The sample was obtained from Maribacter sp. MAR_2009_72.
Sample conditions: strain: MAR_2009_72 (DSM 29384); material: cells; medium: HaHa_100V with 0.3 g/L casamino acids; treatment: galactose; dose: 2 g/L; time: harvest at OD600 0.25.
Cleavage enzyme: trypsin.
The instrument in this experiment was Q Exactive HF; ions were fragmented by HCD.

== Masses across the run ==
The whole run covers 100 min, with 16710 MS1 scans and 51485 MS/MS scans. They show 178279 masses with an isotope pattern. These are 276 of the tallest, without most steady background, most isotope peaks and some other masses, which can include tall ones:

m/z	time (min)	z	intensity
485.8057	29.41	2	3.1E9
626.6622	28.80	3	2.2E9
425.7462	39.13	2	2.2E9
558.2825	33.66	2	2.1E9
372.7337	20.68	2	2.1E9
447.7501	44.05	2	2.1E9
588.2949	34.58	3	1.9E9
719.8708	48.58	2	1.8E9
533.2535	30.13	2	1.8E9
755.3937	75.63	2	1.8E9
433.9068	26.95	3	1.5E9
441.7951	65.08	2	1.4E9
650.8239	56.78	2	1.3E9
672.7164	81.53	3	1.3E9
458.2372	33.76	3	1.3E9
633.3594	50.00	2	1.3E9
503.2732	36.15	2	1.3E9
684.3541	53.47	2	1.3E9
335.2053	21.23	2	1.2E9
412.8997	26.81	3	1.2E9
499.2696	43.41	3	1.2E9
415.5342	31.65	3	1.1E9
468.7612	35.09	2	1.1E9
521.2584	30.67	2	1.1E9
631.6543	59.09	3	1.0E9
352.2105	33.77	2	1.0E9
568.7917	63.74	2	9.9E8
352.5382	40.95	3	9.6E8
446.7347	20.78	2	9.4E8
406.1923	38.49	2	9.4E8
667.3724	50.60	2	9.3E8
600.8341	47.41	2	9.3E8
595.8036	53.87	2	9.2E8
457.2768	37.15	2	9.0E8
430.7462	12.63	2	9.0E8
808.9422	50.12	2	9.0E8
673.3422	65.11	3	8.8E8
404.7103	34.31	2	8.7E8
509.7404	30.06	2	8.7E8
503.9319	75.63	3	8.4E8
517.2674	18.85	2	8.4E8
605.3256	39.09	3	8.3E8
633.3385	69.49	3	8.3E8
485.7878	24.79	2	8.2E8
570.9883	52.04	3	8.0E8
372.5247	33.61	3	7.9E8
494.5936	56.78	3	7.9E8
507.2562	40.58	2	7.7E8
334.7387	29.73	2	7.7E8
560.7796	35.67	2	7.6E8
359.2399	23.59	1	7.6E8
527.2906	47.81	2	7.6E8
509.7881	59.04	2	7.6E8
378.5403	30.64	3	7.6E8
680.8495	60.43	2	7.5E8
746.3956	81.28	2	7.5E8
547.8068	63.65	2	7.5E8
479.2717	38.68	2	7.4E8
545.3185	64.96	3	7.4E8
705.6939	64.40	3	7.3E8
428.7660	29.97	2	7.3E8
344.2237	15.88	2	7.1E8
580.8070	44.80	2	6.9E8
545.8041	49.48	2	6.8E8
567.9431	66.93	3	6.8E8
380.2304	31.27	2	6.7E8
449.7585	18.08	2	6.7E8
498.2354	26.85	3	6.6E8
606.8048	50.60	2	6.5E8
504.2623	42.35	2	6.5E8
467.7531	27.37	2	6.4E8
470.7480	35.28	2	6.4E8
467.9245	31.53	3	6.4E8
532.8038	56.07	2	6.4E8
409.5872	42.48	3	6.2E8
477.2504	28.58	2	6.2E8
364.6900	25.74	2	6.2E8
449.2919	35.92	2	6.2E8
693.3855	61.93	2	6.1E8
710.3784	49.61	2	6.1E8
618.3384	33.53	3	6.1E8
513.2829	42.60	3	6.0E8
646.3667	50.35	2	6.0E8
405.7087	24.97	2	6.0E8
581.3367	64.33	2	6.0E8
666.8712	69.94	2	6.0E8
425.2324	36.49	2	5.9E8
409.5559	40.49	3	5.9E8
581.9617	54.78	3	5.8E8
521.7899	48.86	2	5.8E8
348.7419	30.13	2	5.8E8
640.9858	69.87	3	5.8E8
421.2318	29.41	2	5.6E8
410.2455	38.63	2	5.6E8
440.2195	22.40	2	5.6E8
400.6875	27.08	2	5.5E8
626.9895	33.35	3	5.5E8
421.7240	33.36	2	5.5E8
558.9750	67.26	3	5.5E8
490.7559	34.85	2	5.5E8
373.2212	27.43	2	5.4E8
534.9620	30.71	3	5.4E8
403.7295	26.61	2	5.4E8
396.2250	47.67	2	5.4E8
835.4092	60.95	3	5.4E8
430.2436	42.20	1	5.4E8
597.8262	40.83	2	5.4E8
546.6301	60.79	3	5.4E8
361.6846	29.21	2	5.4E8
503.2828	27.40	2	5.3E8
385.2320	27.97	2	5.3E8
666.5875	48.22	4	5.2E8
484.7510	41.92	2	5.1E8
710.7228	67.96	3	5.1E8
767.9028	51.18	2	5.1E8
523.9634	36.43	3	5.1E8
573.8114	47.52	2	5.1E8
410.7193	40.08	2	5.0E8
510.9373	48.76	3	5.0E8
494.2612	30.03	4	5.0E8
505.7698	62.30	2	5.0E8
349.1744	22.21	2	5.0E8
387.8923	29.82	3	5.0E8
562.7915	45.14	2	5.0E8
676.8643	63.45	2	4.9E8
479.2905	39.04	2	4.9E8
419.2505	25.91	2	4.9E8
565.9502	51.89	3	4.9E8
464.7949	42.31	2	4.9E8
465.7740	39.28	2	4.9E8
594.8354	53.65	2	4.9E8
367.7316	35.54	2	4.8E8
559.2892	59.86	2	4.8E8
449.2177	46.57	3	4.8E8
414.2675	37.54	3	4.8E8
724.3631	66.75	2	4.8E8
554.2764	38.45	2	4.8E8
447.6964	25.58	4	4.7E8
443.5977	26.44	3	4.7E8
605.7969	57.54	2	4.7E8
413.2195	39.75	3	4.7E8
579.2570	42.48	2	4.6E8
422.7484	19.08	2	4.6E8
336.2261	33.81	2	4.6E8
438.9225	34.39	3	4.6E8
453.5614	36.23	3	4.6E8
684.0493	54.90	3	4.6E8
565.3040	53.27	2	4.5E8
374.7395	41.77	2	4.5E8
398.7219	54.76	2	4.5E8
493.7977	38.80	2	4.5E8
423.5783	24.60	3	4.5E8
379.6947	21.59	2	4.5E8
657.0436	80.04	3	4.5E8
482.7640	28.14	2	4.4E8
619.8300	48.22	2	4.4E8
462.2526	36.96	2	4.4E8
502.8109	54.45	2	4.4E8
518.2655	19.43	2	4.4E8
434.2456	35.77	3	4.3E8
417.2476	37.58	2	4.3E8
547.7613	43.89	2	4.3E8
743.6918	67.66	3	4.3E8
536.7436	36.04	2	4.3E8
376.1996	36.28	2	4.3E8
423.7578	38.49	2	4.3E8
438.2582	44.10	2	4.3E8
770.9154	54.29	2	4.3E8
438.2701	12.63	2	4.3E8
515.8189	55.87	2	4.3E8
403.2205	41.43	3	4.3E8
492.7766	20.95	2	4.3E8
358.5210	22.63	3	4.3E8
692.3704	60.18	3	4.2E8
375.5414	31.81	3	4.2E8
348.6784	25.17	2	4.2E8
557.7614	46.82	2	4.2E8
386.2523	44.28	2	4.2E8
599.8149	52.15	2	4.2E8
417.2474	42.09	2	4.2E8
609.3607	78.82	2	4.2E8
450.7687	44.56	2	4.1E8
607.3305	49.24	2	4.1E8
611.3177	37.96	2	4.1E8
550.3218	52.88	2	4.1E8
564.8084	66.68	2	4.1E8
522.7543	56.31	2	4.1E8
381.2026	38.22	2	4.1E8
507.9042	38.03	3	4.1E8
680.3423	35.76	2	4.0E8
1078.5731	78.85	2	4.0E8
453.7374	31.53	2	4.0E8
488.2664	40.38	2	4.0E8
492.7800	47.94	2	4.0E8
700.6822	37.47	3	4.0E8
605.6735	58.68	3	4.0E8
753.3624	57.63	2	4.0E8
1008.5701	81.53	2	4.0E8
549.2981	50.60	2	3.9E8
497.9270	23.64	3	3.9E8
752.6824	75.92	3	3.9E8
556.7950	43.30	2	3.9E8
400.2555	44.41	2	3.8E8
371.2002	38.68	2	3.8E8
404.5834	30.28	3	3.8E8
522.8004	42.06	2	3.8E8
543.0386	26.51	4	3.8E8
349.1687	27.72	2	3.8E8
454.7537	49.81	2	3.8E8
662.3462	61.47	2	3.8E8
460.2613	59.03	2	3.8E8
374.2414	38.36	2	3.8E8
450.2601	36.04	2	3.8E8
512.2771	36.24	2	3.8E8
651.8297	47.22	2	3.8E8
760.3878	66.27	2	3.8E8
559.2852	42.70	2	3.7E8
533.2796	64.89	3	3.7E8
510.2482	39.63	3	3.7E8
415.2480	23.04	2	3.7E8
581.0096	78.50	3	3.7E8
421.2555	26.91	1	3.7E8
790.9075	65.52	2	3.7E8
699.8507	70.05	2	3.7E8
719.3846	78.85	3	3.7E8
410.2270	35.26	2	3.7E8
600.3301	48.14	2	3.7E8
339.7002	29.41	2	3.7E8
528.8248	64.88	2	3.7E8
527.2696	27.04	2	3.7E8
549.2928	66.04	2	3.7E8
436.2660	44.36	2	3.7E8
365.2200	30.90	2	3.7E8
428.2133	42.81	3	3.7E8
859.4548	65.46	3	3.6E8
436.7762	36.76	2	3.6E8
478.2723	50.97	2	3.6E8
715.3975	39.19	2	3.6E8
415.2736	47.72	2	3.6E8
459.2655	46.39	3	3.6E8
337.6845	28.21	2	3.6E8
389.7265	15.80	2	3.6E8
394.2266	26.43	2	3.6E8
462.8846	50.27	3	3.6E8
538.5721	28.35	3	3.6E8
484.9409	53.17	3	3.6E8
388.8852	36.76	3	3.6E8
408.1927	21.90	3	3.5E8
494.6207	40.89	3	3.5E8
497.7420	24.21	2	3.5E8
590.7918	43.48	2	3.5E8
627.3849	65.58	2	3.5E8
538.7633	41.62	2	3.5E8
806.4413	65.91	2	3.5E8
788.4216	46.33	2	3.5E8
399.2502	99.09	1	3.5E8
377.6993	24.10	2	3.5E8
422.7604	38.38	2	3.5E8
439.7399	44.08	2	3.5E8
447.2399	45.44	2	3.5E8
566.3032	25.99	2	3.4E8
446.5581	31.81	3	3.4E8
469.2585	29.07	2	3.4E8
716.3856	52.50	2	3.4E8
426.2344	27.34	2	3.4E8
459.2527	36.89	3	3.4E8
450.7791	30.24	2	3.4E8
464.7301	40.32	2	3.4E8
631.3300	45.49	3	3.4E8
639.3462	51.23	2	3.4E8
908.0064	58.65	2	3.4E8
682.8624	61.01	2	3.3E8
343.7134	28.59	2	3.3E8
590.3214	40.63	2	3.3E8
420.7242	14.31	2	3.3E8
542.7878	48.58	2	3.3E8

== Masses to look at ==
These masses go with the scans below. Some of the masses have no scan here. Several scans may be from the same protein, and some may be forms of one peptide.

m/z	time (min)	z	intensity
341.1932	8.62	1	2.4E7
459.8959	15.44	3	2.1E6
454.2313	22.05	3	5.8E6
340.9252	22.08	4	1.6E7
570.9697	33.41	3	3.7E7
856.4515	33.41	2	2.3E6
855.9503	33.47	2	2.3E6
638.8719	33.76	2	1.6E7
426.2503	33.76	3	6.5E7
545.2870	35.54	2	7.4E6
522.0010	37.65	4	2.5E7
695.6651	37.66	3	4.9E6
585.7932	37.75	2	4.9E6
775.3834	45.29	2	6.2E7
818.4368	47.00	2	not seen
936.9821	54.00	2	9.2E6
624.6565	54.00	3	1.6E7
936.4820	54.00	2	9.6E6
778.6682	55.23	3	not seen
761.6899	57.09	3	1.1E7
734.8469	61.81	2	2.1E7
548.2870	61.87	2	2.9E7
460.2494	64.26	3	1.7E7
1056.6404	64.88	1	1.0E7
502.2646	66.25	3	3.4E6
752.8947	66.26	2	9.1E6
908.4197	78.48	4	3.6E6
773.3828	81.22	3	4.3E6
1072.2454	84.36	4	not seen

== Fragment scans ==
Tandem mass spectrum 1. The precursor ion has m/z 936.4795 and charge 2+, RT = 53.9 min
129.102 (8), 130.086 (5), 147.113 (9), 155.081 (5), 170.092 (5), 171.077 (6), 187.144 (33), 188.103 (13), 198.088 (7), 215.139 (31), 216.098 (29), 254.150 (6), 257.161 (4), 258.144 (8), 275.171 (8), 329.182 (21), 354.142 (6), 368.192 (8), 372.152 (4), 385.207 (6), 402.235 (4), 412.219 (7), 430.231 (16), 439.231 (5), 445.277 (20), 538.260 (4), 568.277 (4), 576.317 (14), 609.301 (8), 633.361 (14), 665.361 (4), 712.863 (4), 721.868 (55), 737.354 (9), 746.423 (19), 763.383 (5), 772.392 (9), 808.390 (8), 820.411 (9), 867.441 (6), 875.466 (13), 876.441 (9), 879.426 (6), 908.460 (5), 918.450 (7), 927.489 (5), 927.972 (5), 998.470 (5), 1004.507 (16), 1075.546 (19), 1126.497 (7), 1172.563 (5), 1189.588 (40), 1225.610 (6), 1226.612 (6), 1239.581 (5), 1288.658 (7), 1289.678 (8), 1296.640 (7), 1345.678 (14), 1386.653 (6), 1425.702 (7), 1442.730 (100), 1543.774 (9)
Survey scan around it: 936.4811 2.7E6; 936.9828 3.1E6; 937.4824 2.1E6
Plausible peptides:
1) TLNTPGVNAEEGLMGLQK, 99%
Fragment matches:
* 147.113 = y1+
* 275.171 = y2+
* 445.277 = y4+
* 576.317 = y5+
* 746.423 = y7+
* 875.466 = y8+
* 1004.507 = y9+
* 1075.546 = y10+
* 1189.588 = y11+
* 1288.658 = y12+
* 1345.678 = y13+
* 1442.730 = y14+
* 721.868 = y14++
* 1543.774 = y15+
* 772.392 = y15++
* 215.139 = b2+
* 329.182 = b3+
* 430.231 = b4+
* 1296.640 = b13+
* 129.102 = y1-H2O+
* 130.086 = y1-NH3+
* 257.161 = y2-H2O+
* 258.144 = y2-NH3+
* 1172.563 = y11-NH3+
* 1425.702 = y14-NH3+
* 712.863 = y14-H2O++
* 763.383 = y15-H2O++
* 820.411 = y16-H2O++
* 412.219 = b4-H2O+
* 665.361 = b7-H2O+
* 187.144 = a2+
* 402.235 = a4+
* 927.972 = prec-NH3++
* 155.081 = internal PG
* 188.103 = internal NT-CO
* 198.088 = internal NT-H2O
* 216.098 = internal NT
* 254.150 = internal PGV
* 368.192 = internal PGVN
* 439.231 = internal PGVNA

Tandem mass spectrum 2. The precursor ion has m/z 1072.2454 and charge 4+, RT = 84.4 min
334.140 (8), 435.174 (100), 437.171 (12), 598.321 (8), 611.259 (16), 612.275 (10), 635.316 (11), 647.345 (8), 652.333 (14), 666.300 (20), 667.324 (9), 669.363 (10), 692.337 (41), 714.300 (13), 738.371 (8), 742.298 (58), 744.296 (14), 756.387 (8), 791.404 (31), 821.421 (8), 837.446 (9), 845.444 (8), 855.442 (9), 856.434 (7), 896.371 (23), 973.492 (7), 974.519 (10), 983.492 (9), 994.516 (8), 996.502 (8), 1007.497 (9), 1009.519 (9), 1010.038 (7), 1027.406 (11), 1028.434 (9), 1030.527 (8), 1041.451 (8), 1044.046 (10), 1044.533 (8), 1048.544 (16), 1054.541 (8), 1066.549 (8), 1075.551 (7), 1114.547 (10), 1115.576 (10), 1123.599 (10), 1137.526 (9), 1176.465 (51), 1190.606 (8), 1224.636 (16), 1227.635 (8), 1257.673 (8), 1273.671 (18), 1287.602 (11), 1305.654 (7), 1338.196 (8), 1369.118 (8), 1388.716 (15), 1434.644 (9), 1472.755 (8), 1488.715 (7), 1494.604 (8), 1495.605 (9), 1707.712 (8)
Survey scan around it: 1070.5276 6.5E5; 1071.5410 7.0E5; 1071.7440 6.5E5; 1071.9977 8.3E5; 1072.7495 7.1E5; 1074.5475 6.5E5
Plausible peptides: none found

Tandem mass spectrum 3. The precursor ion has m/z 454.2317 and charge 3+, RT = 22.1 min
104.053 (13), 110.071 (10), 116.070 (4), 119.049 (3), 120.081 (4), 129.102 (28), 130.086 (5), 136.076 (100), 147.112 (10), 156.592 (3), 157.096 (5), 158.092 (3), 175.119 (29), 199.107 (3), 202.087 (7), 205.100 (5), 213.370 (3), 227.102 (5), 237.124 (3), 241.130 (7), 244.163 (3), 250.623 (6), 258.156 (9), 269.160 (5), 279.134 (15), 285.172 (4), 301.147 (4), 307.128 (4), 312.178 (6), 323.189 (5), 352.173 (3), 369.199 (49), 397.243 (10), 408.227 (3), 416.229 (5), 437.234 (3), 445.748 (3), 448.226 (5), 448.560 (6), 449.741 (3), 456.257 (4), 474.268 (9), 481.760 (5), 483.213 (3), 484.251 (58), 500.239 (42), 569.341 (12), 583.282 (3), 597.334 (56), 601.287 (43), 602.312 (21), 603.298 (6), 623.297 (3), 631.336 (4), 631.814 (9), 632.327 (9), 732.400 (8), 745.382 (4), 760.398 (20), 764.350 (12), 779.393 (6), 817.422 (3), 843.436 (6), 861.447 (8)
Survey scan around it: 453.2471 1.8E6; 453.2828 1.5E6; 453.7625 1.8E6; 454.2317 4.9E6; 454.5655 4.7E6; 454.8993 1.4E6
Plausible peptides:
1) TRPEIYTMGHR, 99%
Fragment matches:
* 175.119 = y1+
* 312.178 = y2+
* 156.592 = y2++
* 369.199 = y3+
* 500.239 = y4+
* 250.623 = y4++
* 601.287 = y5+
* 301.147 = y5++
* 764.350 = y6+
* 258.156 = b2+
* 484.251 = b4+
* 597.334 = b5+
* 760.398 = b6+
* 861.447 = b7+
* 158.092 = y1-NH3+
* 352.173 = y3-NH3+
* 483.213 = y4-NH3+
* 583.282 = y5-H2O+
* 241.130 = b2-NH3+
* 843.436 = b7-H2O+
* 456.257 = a4+
* 569.341 = a5+
* 732.400 = a6+
* 448.226 = prec-H2O+++
* 448.560 = prec-NH3+++
* 199.107 = internal PE-CO
* 227.102 = internal PE
* 104.053 = imm(M)
* 110.071 = imm(H)
* 136.076 = imm(Y)

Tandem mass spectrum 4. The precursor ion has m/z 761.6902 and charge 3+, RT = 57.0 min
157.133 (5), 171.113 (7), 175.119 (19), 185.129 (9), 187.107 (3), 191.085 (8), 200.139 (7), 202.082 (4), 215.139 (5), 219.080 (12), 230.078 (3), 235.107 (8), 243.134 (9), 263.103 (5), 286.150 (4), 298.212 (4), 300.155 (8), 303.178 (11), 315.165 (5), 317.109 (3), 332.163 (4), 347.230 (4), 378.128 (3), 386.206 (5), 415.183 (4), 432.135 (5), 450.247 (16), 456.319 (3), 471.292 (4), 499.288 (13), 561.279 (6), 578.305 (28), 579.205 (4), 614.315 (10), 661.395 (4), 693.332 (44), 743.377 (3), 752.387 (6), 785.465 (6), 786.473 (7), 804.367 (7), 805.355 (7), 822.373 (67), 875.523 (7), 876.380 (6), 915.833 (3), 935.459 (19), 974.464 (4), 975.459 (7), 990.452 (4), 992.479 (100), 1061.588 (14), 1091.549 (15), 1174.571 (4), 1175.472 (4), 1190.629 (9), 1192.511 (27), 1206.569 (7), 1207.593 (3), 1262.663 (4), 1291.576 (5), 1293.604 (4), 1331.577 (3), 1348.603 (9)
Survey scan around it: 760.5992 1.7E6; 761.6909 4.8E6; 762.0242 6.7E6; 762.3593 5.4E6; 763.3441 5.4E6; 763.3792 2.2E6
Plausible peptides:
1) AKDAIDFDNSDVGLEDQFQR, 99%
Fragment matches:
* 175.119 = y1+
* 303.178 = y2+
* 450.247 = y3+
* 578.305 = y4+
* 693.332 = y5+
* 822.373 = y6+
* 935.459 = y7+
* 992.479 = y8+
* 1091.549 = y9+
* 1206.569 = y10+
* 1293.604 = y11+
* 200.139 = b2+
* 315.165 = b3+
* 386.206 = b4+
* 499.288 = b5+
* 614.315 = b6+
* 990.452 = b9+
* 1192.511 = b11+
* 1291.576 = b12+
* 1348.603 = b13+
* 286.150 = y2-NH3+
* 561.279 = y4-NH3+
* 804.367 = y6-H2O+
* 805.355 = y6-NH3+
* 974.464 = y8-H2O+
* 975.459 = y8-NH3+
* 743.377 = b7-H2O+
* 1331.577 = b13-NH3+
* 471.292 = a5+
* 157.133 = internal AI-CO
* 171.113 = internal GL
* 185.129 = internal AI
* 202.082 = internal NS
* 215.139 = internal LE-CO
* 230.078 = internal DN
* 235.107 = internal DF-CO
* 243.134 = internal LE
* 263.103 = internal DF
* 300.155 = internal DAI
* 317.109 = internal DNS
* 378.128 = internal DFD
* 415.183 = internal DAID
* 432.135 = internal DNSD
Likely co-fragmented peptide: SMLEGELTSQVSLK, charge 2, m/z 761.40; its peaks: b2+ 219.080, b3+ 332.163, y3+ 347.230, y8+ 875.523, y10+ 1061.588, y11+ 1190.629

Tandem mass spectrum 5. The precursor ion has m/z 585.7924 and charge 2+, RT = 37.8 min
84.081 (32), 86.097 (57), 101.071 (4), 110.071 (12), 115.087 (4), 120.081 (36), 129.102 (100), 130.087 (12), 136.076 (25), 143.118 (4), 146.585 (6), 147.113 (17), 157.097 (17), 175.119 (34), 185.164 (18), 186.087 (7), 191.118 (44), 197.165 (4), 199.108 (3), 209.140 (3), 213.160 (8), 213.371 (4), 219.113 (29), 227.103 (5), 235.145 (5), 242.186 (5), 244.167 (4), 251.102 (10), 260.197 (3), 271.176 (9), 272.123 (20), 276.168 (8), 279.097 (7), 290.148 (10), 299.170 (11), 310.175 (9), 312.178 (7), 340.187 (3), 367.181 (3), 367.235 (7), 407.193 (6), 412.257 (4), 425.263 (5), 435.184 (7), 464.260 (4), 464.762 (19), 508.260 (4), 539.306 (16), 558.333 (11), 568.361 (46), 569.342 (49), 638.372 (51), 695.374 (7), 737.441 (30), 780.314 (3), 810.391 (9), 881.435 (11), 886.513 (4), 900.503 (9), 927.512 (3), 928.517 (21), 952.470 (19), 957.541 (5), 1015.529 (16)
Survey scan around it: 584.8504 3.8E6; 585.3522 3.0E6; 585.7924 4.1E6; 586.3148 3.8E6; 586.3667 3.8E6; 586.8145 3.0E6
Plausible peptides:
1) AFAADSNALYK, 99%
Fragment matches:
* 147.113 = y1+
* 310.175 = y2+
* 695.374 = y6+
* 810.391 = y7+
* 881.435 = y8+
* 952.470 = y9+
* 219.113 = b2+
* 290.148 = b3+
* 129.102 = y1-H2O+
* 130.087 = y1-NH3+
* 191.118 = a2+
* 299.170 = internal NAL
* 84.081 = imm(K-NH3)
* 86.097 = imm(L/I)
* 120.081 = imm(F)
* 136.076 = imm(Y)

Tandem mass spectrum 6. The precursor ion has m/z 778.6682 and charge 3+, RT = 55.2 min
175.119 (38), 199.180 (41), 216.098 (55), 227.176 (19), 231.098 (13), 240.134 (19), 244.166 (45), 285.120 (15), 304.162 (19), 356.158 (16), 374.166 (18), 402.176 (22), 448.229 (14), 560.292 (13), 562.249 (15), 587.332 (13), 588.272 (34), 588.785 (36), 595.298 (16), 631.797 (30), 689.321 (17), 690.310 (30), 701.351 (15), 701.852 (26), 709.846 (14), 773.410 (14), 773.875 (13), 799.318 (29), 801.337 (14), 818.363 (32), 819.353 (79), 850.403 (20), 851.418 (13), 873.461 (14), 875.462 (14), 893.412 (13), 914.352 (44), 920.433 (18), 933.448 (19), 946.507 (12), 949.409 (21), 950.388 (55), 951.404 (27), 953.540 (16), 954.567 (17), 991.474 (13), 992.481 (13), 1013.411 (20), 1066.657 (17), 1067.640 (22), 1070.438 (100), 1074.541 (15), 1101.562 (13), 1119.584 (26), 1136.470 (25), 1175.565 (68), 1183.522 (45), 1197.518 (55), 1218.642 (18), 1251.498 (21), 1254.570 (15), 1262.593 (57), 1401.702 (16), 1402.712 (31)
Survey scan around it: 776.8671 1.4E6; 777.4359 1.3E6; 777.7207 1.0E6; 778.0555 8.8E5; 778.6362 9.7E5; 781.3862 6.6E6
Plausible peptides: no reliable match

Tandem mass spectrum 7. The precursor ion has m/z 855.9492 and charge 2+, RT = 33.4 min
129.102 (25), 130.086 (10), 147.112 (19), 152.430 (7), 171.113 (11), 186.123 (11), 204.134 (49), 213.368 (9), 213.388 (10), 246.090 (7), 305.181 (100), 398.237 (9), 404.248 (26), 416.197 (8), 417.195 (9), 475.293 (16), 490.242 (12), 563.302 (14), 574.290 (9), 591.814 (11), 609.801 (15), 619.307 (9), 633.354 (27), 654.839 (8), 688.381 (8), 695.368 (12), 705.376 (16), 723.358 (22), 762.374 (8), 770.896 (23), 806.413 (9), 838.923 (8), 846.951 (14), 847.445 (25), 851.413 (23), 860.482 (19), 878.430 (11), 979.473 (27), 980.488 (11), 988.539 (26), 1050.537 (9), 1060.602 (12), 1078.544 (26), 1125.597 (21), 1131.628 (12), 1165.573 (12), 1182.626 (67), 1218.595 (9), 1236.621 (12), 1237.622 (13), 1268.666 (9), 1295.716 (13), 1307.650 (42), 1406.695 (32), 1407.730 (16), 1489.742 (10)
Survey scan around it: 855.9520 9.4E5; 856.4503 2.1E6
Plausible peptides:
1) VAMNLGHQQVSAAVTGK, 99%
Fragment matches:
* 147.112 = y1+
* 204.134 = y2+
* 305.181 = y3+
* 404.248 = y4+
* 633.354 = y7+
* 860.482 = y9+
* 988.539 = y10+
* 1125.597 = y11+
* 563.302 = y11++
* 1182.626 = y12+
* 591.814 = y12++
* 705.376 = y14++
* 770.896 = y15++
* 806.413 = y16++
* 171.113 = b2+
* 416.197 = b4+
* 723.358 = b7+
* 851.413 = b8+
* 979.473 = b9+
* 490.242 = b9++
* 1078.544 = b10+
* 1165.573 = b11+
* 1236.621 = b12+
* 1307.650 = b13+
* 129.102 = y1-H2O+
* 130.086 = y1-NH3+
* 186.123 = y2-H2O+
* 574.290 = b11-H2O++
* 1218.595 = b12-H2O+
* 609.801 = b12-H2O++
* 1489.742 = b15-H2O+
* 695.368 = a7+
* 846.951 = prec-H2O++
* 246.090 = internal MN
* 1237.622 = b12+ isotope

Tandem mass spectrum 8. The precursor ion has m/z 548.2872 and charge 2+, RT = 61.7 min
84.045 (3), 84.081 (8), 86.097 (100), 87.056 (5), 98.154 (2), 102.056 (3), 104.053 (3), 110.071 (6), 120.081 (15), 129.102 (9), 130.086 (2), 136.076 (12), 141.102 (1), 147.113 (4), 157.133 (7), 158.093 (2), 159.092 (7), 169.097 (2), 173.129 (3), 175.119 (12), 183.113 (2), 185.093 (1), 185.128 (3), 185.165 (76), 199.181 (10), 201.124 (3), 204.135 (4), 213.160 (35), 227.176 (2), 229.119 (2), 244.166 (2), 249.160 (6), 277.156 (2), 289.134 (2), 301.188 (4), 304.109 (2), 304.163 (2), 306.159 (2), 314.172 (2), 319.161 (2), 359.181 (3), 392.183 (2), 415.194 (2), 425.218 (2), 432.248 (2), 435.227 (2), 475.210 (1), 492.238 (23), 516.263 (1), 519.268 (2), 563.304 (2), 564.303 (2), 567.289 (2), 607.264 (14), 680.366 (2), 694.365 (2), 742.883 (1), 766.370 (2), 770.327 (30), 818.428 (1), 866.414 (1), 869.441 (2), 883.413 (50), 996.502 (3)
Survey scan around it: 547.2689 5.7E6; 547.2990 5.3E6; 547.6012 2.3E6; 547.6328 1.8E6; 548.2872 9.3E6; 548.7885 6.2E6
Plausible peptides:
1) VIIYDWMR, 99%
Fragment matches:
* 175.119 = y1+
* 306.159 = y2+
* 492.238 = y3+
* 607.264 = y4+
* 770.327 = y5+
* 883.413 = y6+
* 996.502 = y7+
* 213.160 = b2+
* 158.093 = y1-NH3+
* 289.134 = y2-NH3+
* 475.210 = y3-NH3+
* 185.165 = a2+
* 199.181 = internal II-CO
* 227.176 = internal II
* 249.160 = internal IY-CO
* 277.156 = internal IY
* 392.183 = internal IYD
* 86.097 = imm(L/I)
* 104.053 = imm(M)
* 136.076 = imm(Y)
* 159.092 = imm(W)

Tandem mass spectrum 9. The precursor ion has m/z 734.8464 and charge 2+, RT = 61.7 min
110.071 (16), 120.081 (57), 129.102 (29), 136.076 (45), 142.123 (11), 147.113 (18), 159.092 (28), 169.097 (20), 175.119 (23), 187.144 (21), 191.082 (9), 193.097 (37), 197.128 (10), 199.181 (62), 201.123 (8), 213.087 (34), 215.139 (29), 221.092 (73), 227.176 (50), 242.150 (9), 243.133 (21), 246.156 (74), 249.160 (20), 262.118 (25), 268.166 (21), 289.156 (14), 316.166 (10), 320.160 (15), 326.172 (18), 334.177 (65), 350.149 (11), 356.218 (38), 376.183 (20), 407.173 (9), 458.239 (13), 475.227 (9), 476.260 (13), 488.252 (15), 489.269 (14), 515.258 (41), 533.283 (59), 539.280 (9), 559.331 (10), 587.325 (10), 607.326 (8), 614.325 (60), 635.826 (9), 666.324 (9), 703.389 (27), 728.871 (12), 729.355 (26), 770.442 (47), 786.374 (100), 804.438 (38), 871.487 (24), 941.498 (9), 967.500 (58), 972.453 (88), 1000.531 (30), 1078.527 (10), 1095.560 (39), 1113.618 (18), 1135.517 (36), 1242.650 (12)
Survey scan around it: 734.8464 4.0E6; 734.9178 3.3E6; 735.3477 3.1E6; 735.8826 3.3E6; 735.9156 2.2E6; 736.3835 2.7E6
Plausible peptides:
1) GYLYWGDVGPDAR, 99%
Fragment matches:
* 175.119 = y1+
* 246.156 = y2+
* 458.239 = y4+
* 515.258 = y5+
* 614.325 = y6+
* 729.355 = y7+
* 786.374 = y8+
* 972.453 = y9+
* 1135.517 = y10+
* 221.092 = b2+
* 334.177 = b3+
* 316.166 = b3-H2O+
* 193.097 = a2+
* 407.173 = internal YWG
* 136.076 = imm(Y)
* 159.092 = imm(W)
Likely co-fragmented peptide: LLEIETPALINDK, charge 2, m/z 734.92; its peaks: y1+ 147.113, b2+ 227.176, b3+ 356.218, y3+ 376.183, y4+ 489.269, y7+ 770.442, y8+ 871.487, y9+ 1000.531, y10+ 1113.618, y11+ 1242.650

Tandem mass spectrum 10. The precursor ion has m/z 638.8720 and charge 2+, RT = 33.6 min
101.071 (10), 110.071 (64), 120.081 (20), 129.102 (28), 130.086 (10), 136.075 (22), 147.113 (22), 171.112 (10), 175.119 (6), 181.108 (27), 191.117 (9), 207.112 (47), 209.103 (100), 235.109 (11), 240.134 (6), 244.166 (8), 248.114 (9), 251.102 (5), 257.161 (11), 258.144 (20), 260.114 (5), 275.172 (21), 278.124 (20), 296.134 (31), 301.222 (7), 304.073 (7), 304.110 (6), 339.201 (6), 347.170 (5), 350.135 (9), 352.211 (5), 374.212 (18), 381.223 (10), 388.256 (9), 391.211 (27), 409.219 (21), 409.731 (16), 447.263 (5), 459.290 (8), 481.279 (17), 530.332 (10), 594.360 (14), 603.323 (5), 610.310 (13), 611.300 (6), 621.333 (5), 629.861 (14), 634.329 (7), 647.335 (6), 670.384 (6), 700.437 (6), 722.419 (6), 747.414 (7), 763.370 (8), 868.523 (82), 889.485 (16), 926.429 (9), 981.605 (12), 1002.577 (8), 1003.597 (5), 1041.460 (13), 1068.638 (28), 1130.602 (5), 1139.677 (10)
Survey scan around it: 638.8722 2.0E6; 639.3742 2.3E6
Plausible peptides:
1) HASIPAGIAAIQK, 70%
2) HASIPAGIAALQK, 25%
Mass alone cannot separate the I and L versions.
Fragment matches for the first candidate:
* 147.113 = y1+
* 275.172 = y2+
* 388.256 = y3+
* 459.290 = y4+
* 530.332 = y5+
* 700.437 = y7+
* 868.523 = y9+
* 981.605 = y10+
* 1068.638 = y11+
* 1139.677 = y12+
* 209.103 = b2+
* 296.134 = b3+
* 409.219 = b4+
* 634.329 = b7+
* 747.414 = b8+
* 374.212 = b8++
* 409.731 = b9++
* 889.485 = b10+
* 1002.577 = b11+
* 129.102 = y1-H2O+
* 130.086 = y1-NH3+
* 257.161 = y2-H2O+
* 258.144 = y2-NH3+
* 278.124 = b3-H2O+
* 391.211 = b4-H2O+
* 181.108 = a2+
* 381.223 = a4+
* 629.861 = prec-H2O++
* 171.112 = internal GI
* 339.201 = internal IPAG
* 481.279 = internal PAGIAA
* 101.071 = imm(Q)
* 110.071 = imm(H)

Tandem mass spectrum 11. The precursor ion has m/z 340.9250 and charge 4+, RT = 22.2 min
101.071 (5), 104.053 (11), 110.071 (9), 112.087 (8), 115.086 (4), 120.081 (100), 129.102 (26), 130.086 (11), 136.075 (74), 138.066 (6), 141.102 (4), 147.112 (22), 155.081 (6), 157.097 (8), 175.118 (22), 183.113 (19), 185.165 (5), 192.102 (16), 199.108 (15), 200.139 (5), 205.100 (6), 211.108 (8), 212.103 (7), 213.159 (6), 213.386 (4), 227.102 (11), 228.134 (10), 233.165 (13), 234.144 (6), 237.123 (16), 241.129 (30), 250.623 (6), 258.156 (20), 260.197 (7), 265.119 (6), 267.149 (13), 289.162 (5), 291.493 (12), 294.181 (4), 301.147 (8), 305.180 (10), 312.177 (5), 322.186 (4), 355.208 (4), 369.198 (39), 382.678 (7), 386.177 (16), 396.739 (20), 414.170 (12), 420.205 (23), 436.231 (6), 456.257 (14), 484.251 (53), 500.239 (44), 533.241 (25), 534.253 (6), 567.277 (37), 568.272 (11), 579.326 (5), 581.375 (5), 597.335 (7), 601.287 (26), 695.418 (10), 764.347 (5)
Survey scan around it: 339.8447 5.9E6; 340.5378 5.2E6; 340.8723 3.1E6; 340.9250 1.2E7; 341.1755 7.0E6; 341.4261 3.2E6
Same neutral mass as scan 3, in a different charge state and at about the same time. The peaks in common include scan 3's y1+, y2+, y3+, y4+, y4++, y5+, y5++ and y6+.
Plausible peptides:
1) TRPEIYTMGHR, 99%
Fragment matches:
* 175.118 = y1+
* 312.177 = y2+
* 369.198 = y3+
* 500.239 = y4+
* 250.623 = y4++
* 601.287 = y5+
* 301.147 = y5++
* 764.347 = y6+
* 382.678 = y6++
* 258.156 = b2+
* 355.208 = b3+
* 484.251 = b4+
* 597.335 = b5+
* 241.129 = b2-NH3+
* 579.326 = b5-H2O+
* 456.257 = a4+
* 104.053 = imm(M)
* 110.071 = imm(H)
* 112.087 = imm(R-NH3)
* 136.075 = imm(Y)

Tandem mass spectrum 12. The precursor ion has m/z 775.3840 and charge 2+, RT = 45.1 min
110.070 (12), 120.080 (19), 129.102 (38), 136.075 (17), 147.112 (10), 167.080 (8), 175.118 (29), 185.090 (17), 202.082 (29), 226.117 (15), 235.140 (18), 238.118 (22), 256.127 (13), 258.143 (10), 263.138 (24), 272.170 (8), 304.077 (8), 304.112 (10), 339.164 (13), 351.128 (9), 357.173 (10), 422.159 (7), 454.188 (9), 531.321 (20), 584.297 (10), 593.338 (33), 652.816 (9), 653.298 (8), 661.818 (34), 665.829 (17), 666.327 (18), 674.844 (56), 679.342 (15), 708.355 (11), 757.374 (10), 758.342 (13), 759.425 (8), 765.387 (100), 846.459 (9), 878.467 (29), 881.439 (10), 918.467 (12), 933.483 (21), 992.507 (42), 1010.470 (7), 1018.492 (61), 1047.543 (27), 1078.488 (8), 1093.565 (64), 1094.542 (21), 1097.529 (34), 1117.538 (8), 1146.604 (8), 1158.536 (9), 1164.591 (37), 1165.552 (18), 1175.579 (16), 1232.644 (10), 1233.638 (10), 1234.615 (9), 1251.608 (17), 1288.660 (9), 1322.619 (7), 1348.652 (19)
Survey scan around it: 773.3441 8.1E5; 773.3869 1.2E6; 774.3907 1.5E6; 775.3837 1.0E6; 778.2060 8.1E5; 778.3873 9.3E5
Plausible peptides:
1) SNPSATNIGDASFIR, 99%
Fragment matches:
* 175.118 = y1+
* 593.338 = y5+
* 708.355 = y6+
* 765.387 = y7+
* 878.467 = y8+
* 992.507 = y9+
* 1093.565 = y10+
* 1164.591 = y11+
* 1251.608 = y12+
* 674.844 = y13++
* 202.082 = b2+
* 1146.604 = y11-H2O+
* 1233.638 = y12-H2O+
* 1234.615 = y12-NH3+
* 665.829 = y13-H2O++
* 666.327 = y13-NH3++
* 1010.470 = b11-H2O+
* 167.080 = internal PS-H2O
* 185.090 = internal PS
* 238.118 = internal PSA-H2O
* 256.127 = internal PSA
* 357.173 = internal PSAT
* 120.080 = imm(F)

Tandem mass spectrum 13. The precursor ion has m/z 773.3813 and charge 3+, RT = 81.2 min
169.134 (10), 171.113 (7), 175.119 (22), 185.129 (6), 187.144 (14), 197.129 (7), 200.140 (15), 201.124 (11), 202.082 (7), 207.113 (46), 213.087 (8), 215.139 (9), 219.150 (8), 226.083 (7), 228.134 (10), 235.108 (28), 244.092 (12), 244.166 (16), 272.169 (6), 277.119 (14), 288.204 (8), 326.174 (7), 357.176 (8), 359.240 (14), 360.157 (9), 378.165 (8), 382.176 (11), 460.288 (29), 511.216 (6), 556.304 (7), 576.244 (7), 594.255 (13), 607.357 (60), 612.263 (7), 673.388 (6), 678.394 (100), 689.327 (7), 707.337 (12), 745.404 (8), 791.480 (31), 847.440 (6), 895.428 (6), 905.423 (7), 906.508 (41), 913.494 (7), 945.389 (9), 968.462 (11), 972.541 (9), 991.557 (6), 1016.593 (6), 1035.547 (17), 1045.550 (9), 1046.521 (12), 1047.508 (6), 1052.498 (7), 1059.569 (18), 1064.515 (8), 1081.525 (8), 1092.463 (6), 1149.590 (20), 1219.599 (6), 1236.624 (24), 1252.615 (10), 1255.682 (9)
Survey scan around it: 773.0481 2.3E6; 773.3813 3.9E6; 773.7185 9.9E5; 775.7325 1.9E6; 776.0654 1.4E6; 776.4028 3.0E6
Plausible peptides:
1) SFFETIENLSNEDIAFTAIR via the M+1 peak, 95%
Fragment matches:
* 175.119 = y1+
* 288.204 = y2+
* 359.240 = y3+
* 460.288 = y4+
* 607.357 = y5+
* 678.394 = y6+
* 791.480 = y7+
* 906.508 = y8+
* 1035.547 = y9+
* 1149.590 = y10+
* 1236.624 = y11+
* 235.108 = b2+
* 382.176 = b3+
* 511.216 = b4+
* 612.263 = b5+
* 1081.525 = b9+
* 1219.599 = y11-NH3+
* 594.255 = b5-H2O+
* 707.337 = b6-H2O+
* 207.113 = a2+
* 185.129 = internal IA
* 187.144 = internal TI-CO
* 197.129 = internal TI-H2O
* 200.140 = internal NL-CO
* 201.124 = internal LS
* 202.082 = internal SN
* 215.139 = internal TI
* 226.083 = internal EN-H2O
* 228.134 = internal NL
* 244.092 = internal EN
* 277.119 = internal FE
* 357.176 = internal IEN
* 360.157 = internal FET-H2O
* 378.165 = internal FET

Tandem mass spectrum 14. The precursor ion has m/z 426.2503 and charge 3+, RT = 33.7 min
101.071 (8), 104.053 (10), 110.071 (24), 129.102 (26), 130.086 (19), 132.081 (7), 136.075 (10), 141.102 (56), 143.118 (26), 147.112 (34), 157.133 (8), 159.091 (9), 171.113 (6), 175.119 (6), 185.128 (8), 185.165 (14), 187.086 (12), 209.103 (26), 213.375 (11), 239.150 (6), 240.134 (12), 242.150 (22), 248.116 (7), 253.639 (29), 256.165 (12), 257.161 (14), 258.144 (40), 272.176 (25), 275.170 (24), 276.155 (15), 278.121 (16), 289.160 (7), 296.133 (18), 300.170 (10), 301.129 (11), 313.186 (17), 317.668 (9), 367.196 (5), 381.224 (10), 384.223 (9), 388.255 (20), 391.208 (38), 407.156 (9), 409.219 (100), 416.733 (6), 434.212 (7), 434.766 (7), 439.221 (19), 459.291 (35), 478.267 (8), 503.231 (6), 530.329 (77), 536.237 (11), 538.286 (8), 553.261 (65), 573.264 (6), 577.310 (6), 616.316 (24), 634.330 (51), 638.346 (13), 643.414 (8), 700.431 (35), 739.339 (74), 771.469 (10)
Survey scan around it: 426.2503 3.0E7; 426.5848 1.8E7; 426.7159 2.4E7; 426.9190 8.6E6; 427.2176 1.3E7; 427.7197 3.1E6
Plausible peptides:
1) HASIPAGIAAIQK, 70%
2) HASIPAGIAALQK, 25%
Mass alone cannot separate the I and L versions.
Fragment matches for the first candidate:
* 147.112 = y1+
* 275.170 = y2+
* 388.255 = y3+
* 459.291 = y4+
* 530.329 = y5+
* 643.414 = y6+
* 700.431 = y7+
* 771.469 = y8+
* 434.766 = y9++
* 209.103 = b2+
* 296.133 = b3+
* 409.219 = b4+
* 253.639 = b5++
* 577.310 = b6+
* 289.160 = b6++
* 634.330 = b7+
* 317.668 = b7++
* 129.102 = y1-H2O+
* 130.086 = y1-NH3+
* 257.161 = y2-H2O+
* 258.144 = y2-NH3+
* 278.121 = b3-H2O+
* 391.208 = b4-H2O+
* 616.316 = b7-H2O+
* 381.224 = a4+
* 143.118 = internal GI-CO
* 157.133 = internal IA-CO
* 171.113 = internal GI
* 185.128 = internal IA
* 242.150 = internal IQ
* 256.165 = internal IAA
* 313.186 = internal AIQ
* 384.223 = internal AAIQ
* 101.071 = imm(Q)
* 110.071 = imm(H)

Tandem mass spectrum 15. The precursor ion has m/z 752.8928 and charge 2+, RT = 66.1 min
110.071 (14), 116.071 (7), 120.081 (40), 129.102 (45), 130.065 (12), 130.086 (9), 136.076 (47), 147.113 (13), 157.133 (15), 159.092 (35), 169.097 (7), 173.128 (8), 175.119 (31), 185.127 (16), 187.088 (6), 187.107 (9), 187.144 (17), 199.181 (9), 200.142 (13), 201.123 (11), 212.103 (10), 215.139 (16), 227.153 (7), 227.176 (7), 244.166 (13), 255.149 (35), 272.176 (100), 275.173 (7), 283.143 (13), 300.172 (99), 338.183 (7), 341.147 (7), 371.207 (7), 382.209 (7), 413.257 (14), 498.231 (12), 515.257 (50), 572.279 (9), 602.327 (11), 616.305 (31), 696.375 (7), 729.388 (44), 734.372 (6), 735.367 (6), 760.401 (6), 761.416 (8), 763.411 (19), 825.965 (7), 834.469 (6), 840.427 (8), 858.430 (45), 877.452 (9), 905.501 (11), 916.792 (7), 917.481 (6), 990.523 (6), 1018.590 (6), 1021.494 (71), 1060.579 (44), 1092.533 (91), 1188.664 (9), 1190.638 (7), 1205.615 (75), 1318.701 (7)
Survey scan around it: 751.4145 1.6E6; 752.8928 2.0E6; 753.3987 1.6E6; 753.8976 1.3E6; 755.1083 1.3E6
Plausible peptides:
1) WLIAYELTPGGER, 99%
Fragment matches:
* 175.119 = y1+
* 515.257 = y5+
* 616.305 = y6+
* 729.388 = y7+
* 858.430 = y8+
* 1021.494 = y9+
* 1092.533 = y10+
* 1205.615 = y11+
* 1318.701 = y12+
* 300.172 = b2+
* 413.257 = b3+
* 990.523 = b8+
* 498.231 = y5-NH3+
* 840.427 = y8-H2O+
* 272.176 = a2+
* 157.133 = internal IA-CO
* 185.127 = internal IA
* 187.144 = internal LT-CO
* 199.181 = internal LI-CO
* 212.103 = internal PGG
* 215.139 = internal LT
* 227.176 = internal LI
* 341.147 = internal PGGE
* 136.076 = imm(Y)
* 159.092 = imm(W)

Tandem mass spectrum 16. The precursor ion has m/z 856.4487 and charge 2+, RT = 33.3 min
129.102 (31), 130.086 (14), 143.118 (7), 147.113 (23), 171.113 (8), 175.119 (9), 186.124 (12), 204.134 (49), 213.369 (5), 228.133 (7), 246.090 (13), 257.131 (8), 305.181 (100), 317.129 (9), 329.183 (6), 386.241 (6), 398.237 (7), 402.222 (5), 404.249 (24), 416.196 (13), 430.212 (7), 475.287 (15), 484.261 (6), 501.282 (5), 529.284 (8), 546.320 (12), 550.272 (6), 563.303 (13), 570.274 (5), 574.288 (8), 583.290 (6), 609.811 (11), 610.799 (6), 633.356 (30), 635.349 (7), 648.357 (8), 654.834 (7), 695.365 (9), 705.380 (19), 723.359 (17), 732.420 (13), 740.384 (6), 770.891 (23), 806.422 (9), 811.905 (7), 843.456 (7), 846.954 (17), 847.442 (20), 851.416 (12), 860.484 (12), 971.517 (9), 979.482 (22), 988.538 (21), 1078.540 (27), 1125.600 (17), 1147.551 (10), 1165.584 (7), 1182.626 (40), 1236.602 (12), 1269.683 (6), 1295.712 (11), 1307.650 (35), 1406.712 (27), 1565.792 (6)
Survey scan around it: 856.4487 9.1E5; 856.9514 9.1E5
Plausible peptides:
1) VAMNLGHQQVSAAVTGK via the M+1 peak, 99%
Fragment matches:
* 147.113 = y1+
* 204.134 = y2+
* 305.181 = y3+
* 404.249 = y4+
* 475.287 = y5+
* 546.320 = y6+
* 633.356 = y7+
* 732.420 = y8+
* 860.484 = y9+
* 988.538 = y10+
* 1125.600 = y11+
* 563.303 = y11++
* 1182.626 = y12+
* 1295.712 = y13+
* 648.357 = y13++
* 705.380 = y14++
* 770.891 = y15++
* 806.422 = y16++
* 171.113 = b2+
* 416.196 = b4+
* 529.284 = b5+
* 723.359 = b7+
* 851.416 = b8+
* 979.482 = b9+
* 1078.540 = b10+
* 1165.584 = b11+
* 583.290 = b11++
* 1236.602 = b12+
* 1307.650 = b13+
* 1406.712 = b14+
* 129.102 = y1-H2O+
* 130.086 = y1-NH3+
* 186.124 = y2-H2O+
* 386.241 = y4-H2O+
* 843.456 = y9-NH3+
* 971.517 = y10-NH3+
* 1147.551 = b11-H2O+
* 574.288 = b11-H2O++
* 609.811 = b12-H2O++
* 143.118 = a2+
* 501.282 = a5+
* 695.365 = a7+
* 846.954 = prec-H2O++
* 847.442 = prec-NH3++
* 228.133 = internal NL
* 246.090 = internal MN
* 317.129 = internal AMN
* 329.183 = internal VSAA
* 430.212 = internal AMNL

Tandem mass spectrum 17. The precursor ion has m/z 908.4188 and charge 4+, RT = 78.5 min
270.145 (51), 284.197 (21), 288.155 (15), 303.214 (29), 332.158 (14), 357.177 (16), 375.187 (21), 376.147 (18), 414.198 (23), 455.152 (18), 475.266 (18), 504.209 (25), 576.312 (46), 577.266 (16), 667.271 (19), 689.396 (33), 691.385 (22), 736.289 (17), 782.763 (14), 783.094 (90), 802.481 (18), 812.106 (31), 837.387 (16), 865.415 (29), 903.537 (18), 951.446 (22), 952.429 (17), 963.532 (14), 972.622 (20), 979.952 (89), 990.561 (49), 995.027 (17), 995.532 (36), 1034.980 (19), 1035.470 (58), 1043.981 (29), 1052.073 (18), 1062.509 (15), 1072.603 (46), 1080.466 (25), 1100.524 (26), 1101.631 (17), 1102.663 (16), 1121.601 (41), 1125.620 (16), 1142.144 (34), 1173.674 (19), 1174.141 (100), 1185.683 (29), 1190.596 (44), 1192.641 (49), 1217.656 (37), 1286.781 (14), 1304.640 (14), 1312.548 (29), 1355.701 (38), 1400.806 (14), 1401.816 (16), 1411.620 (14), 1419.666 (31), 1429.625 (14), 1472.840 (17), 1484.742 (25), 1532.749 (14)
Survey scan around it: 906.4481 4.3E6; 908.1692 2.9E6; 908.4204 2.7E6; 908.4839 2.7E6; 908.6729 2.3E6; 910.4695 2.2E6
Plausible peptides:
1) NIGEYPYDQYSVIQGGDGGMEYAMSTLITGDRK via the M+2 peak, 99%
Fragment matches:
* 303.214 = y2+
* 475.266 = y4+
* 576.312 = y5+
* 689.396 = y6+
* 802.481 = y7+
* 903.537 = y8+
* 990.561 = y9+
* 1121.601 = y10+
* 1192.641 = y11+
* 1355.701 = y12+
* 1484.742 = y13+
* 865.415 = y16++
* 951.446 = y18++
* 979.952 = y19++
* 1043.981 = y20++
* 1100.524 = y21++
* 414.198 = b4+
* 577.266 = b5+
* 837.387 = b7+
* 1080.466 = b9+
* 1429.625 = b12+
* 1034.980 = y20-H2O++
* 1035.470 = y20-NH3++
* 1312.548 = b11-H2O+
* 1411.620 = b12-H2O+
* 504.209 = internal PYDQ
* 667.271 = internal PYDQY

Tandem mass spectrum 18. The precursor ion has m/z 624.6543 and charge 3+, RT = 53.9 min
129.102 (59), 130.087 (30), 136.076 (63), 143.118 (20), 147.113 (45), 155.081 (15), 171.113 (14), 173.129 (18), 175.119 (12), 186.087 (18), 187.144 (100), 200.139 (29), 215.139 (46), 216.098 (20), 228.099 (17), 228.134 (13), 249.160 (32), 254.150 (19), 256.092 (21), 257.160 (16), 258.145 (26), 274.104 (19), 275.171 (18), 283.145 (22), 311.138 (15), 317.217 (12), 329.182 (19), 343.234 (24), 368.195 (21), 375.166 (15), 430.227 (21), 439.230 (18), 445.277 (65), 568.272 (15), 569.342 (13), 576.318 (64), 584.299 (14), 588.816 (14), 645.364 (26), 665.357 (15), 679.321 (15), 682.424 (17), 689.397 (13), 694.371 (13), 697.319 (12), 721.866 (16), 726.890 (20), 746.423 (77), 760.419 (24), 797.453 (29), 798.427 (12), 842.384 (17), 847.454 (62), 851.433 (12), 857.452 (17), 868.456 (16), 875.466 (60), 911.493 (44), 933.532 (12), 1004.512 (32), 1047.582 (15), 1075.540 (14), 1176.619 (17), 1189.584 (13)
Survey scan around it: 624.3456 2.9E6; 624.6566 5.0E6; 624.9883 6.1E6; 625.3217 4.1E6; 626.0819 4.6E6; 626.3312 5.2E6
The same neutral mass as scan 1, at another charge and at about the same time. Shared peaks include scan 1's y4+, y5+, y7+, y8+, y9+, y10+, y11+ and y14++.
Plausible peptides:
1) TLNTPGVNAEEGLMGLQK, 99%
Fragment matches:
* 147.113 = y1+
* 275.171 = y2+
* 445.277 = y4+
* 576.318 = y5+
* 689.397 = y6+
* 746.423 = y7+
* 875.466 = y8+
* 1004.512 = y9+
* 1075.540 = y10+
* 1189.584 = y11+
* 721.866 = y14++
* 215.139 = b2+
* 329.182 = b3+
* 430.227 = b4+
* 584.299 = b6+
* 868.456 = b9+
* 129.102 = y1-H2O+
* 130.087 = y1-NH3+
* 257.160 = y2-H2O+
* 258.145 = y2-NH3+
* 857.452 = y8-H2O+
* 665.357 = b7-H2O+
* 851.433 = b9-NH3+
* 187.144 = a2+
* 143.118 = internal GL-CO
* 155.081 = internal PG
* 171.113 = internal GL
* 186.087 = internal NA
* 200.139 = internal LN-CO
* 216.098 = internal NT
* 228.134 = internal LN
* 254.150 = internal PGV
* 368.195 = internal PGVN
* 439.230 = internal PGVNA
* 568.272 = internal PGVNAE

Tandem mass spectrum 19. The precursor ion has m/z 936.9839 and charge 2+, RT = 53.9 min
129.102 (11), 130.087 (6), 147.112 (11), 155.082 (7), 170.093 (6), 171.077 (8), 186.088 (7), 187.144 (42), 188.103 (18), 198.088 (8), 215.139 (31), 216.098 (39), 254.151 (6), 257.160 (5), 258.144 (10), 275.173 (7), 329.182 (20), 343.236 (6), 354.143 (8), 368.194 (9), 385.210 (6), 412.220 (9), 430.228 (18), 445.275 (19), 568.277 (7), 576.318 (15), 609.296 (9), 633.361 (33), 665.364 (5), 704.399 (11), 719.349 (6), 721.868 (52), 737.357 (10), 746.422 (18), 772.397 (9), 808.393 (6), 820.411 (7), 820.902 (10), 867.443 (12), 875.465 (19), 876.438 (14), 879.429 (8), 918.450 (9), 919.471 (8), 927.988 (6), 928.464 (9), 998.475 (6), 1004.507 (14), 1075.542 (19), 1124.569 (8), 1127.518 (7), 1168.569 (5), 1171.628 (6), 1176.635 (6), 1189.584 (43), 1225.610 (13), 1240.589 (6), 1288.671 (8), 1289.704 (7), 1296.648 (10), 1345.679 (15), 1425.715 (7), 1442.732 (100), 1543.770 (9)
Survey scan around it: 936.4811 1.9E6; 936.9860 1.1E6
Plausible peptides:
1) TLNTPGVNAEEGLMGLQK via the M+1 peak, 99%
Fragment matches:
* 147.112 = y1+
* 275.173 = y2+
* 445.275 = y4+
* 576.318 = y5+
* 746.422 = y7+
* 875.465 = y8+
* 1004.507 = y9+
* 1075.542 = y10+
* 1189.584 = y11+
* 1288.671 = y12+
* 1345.679 = y13+
* 1442.732 = y14+
* 721.868 = y14++
* 1543.770 = y15+
* 772.397 = y15++
* 215.139 = b2+
* 329.182 = b3+
* 430.228 = b4+
* 1296.648 = b13+
* 129.102 = y1-H2O+
* 130.087 = y1-NH3+
* 257.160 = y2-H2O+
* 258.144 = y2-NH3+
* 1425.715 = y14-NH3+
* 820.411 = y16-H2O++
* 820.902 = y16-NH3++
* 412.220 = b4-H2O+
* 665.364 = b7-H2O+
* 187.144 = a2+
* 155.082 = internal PG
* 186.088 = internal NA
* 188.103 = internal NT-CO
* 198.088 = internal NT-H2O
* 216.098 = internal NT
* 254.151 = internal PGV
* 368.194 = internal PGVN

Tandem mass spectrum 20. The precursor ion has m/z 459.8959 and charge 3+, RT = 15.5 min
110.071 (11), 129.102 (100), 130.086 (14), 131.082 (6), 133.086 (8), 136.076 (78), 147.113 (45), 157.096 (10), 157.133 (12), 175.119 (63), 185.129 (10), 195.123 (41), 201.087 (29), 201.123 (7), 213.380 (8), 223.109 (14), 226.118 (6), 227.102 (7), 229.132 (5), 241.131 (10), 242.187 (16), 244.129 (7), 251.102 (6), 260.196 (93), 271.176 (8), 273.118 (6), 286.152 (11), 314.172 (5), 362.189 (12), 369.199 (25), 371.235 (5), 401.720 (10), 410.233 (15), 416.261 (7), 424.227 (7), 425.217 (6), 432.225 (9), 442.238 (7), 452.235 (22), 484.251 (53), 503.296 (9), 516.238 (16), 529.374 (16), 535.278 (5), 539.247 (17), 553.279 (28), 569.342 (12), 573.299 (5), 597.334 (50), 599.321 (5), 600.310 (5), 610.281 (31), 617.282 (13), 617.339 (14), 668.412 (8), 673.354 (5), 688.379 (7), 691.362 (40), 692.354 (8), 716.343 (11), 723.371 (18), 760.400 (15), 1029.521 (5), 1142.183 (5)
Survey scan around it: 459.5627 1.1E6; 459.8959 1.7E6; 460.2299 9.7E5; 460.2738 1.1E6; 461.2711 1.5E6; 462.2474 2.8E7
Plausible peptides:
1) TRPEIYTM[+15.9949]GHR via the M+1 peak, 95%
Fragment matches:
* 175.119 = y1+
* 369.199 = y3+
* 516.238 = y4+
* 617.282 = y5+
* 484.251 = b4+
* 597.334 = b5+
* 760.400 = b6+
* 452.235 = y4-CH4SO+
* 716.343 = y6-CH4SO+
* 241.131 = b2-NH3+
* 569.342 = a5+
* 110.071 = imm(H)
* 136.076 = imm(Y)

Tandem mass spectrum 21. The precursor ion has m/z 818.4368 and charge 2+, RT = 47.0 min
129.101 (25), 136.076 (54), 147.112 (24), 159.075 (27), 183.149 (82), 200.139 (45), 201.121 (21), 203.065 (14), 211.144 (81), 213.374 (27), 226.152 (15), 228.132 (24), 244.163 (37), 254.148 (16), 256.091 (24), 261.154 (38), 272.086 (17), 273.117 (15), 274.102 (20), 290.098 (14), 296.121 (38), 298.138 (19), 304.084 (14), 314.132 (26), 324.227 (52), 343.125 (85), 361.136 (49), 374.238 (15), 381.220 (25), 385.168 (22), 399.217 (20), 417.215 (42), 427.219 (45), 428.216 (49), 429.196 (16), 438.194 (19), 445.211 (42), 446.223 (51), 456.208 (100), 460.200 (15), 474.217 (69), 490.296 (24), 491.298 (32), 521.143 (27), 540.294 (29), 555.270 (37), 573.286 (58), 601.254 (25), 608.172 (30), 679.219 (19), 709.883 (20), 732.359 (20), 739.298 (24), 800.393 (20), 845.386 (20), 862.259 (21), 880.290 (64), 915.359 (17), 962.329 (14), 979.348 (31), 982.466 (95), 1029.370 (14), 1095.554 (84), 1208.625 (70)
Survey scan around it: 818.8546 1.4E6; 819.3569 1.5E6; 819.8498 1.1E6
Plausible peptides: unassigned

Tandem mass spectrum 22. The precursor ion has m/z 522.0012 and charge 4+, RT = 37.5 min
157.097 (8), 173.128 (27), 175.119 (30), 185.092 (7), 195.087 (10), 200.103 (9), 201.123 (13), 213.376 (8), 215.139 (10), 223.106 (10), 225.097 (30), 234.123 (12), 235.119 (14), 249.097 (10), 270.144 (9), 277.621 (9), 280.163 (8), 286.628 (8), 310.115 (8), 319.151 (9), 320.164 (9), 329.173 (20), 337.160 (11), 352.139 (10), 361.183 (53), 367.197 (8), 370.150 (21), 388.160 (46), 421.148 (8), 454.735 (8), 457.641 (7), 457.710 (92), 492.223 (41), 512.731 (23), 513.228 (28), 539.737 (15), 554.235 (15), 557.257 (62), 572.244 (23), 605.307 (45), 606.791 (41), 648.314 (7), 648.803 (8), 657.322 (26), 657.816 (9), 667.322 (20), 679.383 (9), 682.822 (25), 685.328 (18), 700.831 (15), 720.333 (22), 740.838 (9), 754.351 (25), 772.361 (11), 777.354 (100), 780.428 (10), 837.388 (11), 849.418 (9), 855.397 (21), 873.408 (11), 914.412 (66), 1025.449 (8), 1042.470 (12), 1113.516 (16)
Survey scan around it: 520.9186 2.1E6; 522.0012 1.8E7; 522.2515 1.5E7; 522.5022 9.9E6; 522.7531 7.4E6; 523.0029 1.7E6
Plausible peptides:
1) YSHPSLSTVAQHGDIMGER, 99%
Fragment matches:
* 175.119 = y1+
* 361.183 = y3+
* 492.223 = y4+
* 605.307 = y5+
* 720.333 = y6+
* 777.354 = y7+
* 914.412 = y8+
* 457.710 = y8++
* 1042.470 = y9+
* 1113.516 = y10+
* 557.257 = y10++
* 606.791 = y11++
* 700.831 = y13++
* 849.418 = y16++
* 388.160 = b3+
* 572.244 = b5+
* 286.628 = b5++
* 685.328 = b6+
* 772.361 = b7+
* 873.408 = b8+
* 740.838 = b14++
* 1025.449 = y9-NH3+
* 512.731 = y9-H2O++
* 513.228 = y9-NH3++
* 648.314 = y12-H2O++
* 648.803 = y12-NH3++
* 370.150 = b3-H2O+
* 554.235 = b5-H2O+
* 277.621 = b5-H2O++
* 667.322 = b6-H2O+
* 754.351 = b7-H2O+
* 855.397 = b8-H2O+
* 223.106 = a2+
* 157.097 = internal PS-CO
* 173.128 = internal SL-CO
* 185.092 = internal PS
* 195.087 = internal HG
* 200.103 = internal AQ
* 201.123 = internal SL
* 225.097 = internal SH
* 235.119 = internal HP
* 310.115 = internal HGD
* 337.160 = internal AQH

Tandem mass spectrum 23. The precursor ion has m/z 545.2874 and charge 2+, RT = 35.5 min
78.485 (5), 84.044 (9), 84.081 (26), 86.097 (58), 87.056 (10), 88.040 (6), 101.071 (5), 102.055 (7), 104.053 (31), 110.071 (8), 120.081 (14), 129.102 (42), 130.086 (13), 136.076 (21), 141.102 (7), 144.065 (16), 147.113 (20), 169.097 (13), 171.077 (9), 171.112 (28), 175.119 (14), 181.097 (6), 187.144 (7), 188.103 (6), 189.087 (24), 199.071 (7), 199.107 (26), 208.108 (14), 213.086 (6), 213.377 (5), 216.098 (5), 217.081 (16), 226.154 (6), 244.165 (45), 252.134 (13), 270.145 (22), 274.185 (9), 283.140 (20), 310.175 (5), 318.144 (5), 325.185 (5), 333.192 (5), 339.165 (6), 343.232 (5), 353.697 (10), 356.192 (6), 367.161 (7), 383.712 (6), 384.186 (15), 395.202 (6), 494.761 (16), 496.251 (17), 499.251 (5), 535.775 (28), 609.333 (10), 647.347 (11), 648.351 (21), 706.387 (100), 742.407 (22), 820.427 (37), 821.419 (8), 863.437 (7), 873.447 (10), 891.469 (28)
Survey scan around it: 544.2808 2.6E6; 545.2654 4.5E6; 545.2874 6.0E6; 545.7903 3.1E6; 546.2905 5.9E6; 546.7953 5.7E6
Plausible peptides:
1) TPANPLTYGR, 99%
Fragment matches:
* 175.119 = y1+
* 395.202 = y3+
* 496.251 = y4+
* 609.333 = y5+
* 706.387 = y6+
* 353.697 = y6++
* 820.427 = y7+
* 891.469 = y8+
* 494.761 = y9++
* 199.107 = b2+
* 270.145 = b3+
* 384.186 = b4+
* 873.447 = y8-H2O+
* 181.097 = b2-H2O+
* 252.134 = b3-H2O+
* 367.161 = b4-NH3+
* 171.112 = a2+
* 356.192 = a4+
* 141.102 = internal PA-CO
* 169.097 = internal PA
* 283.140 = internal PAN
* 325.185 = internal NPL
* 86.097 = imm(L/I)
* 87.056 = imm(N)
* 136.076 = imm(Y)

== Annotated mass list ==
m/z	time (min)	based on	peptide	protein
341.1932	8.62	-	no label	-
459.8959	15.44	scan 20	TRPEIYTM[+15.9949]GHR via the M+1 peak	Crp/Fnr family transcriptional regulator (A0A223V971)
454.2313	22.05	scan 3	TRPEIYTMGHR	Crp/Fnr family transcriptional regulator (A0A223V971)
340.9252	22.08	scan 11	TRPEIYTMGHR	Crp/Fnr family transcriptional regulator (A0A223V971)
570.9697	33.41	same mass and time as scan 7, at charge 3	VAMNLGHQQVSAAVTGK	Crp/Fnr family transcriptional regulator (A0A223V971)
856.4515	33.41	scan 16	VAMNLGHQQVSAAVTGK via the M+1 peak	Crp/Fnr family transcriptional regulator (A0A223V971)
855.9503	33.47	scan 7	VAMNLGHQQVSAAVTGK	Crp/Fnr family transcriptional regulator (A0A223V971)
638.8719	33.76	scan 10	HASIPAGIAAIQK (I or L uncertain)	Crp/Fnr family transcriptional regulator (A0A223V971)
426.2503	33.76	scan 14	HASIPAGIAAIQK (I or L uncertain)	Crp/Fnr family transcriptional regulator (A0A223V971)
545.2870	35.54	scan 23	TPANPLTYGR	-
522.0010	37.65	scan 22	YSHPSLSTVAQHGDIMGER	-
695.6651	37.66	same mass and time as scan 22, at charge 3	YSHPSLSTVAQHGDIMGER	-
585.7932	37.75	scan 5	AFAADSNALYK	-
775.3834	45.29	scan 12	SNPSATNIGDASFIR	-
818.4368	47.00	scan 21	no label	-
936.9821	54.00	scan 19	TLNTPGVNAEEGLMGLQK via the M+1 peak	a variant or close relative of Crp/Fnr family transcriptional regulator (A0A223V971)
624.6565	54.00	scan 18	TLNTPGVNAEEGLMGLQK	a variant or close relative of Crp/Fnr family transcriptional regulator (A0A223V971)
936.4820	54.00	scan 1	TLNTPGVNAEEGLMGLQK	a variant or close relative of Crp/Fnr family transcriptional regulator (A0A223V971)
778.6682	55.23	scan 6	no label	-
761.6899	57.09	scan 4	AKDAIDFDNSDVGLEDQFQR	-
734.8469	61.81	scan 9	GYLYWGDVGPDAR	Crp/Fnr family transcriptional regulator (A0A223V971)
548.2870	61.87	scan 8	VIIYDWMR	Crp/Fnr family transcriptional regulator (A0A223V971)
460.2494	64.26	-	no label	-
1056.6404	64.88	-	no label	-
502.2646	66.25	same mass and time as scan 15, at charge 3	WLIAYELTPGGER	-
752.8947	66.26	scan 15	WLIAYELTPGGER	-
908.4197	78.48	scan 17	NIGEYPYDQYSVIQGGDGGMEYAMSTLITGDRK via the M+2 peak	-
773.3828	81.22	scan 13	SFFETIENLSNEDIAFTAIR via the M+1 peak	-
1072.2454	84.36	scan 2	no label	-

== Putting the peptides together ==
- Scans 1, 3, 7, 8, 9, 10, 11, 14, 16, 18, 19 and 20: 6 peptides of Crp/Fnr family transcriptional regulator (CJ263_17490, A0A223V971, Maribacter cobaltidurans) or of its close relatives.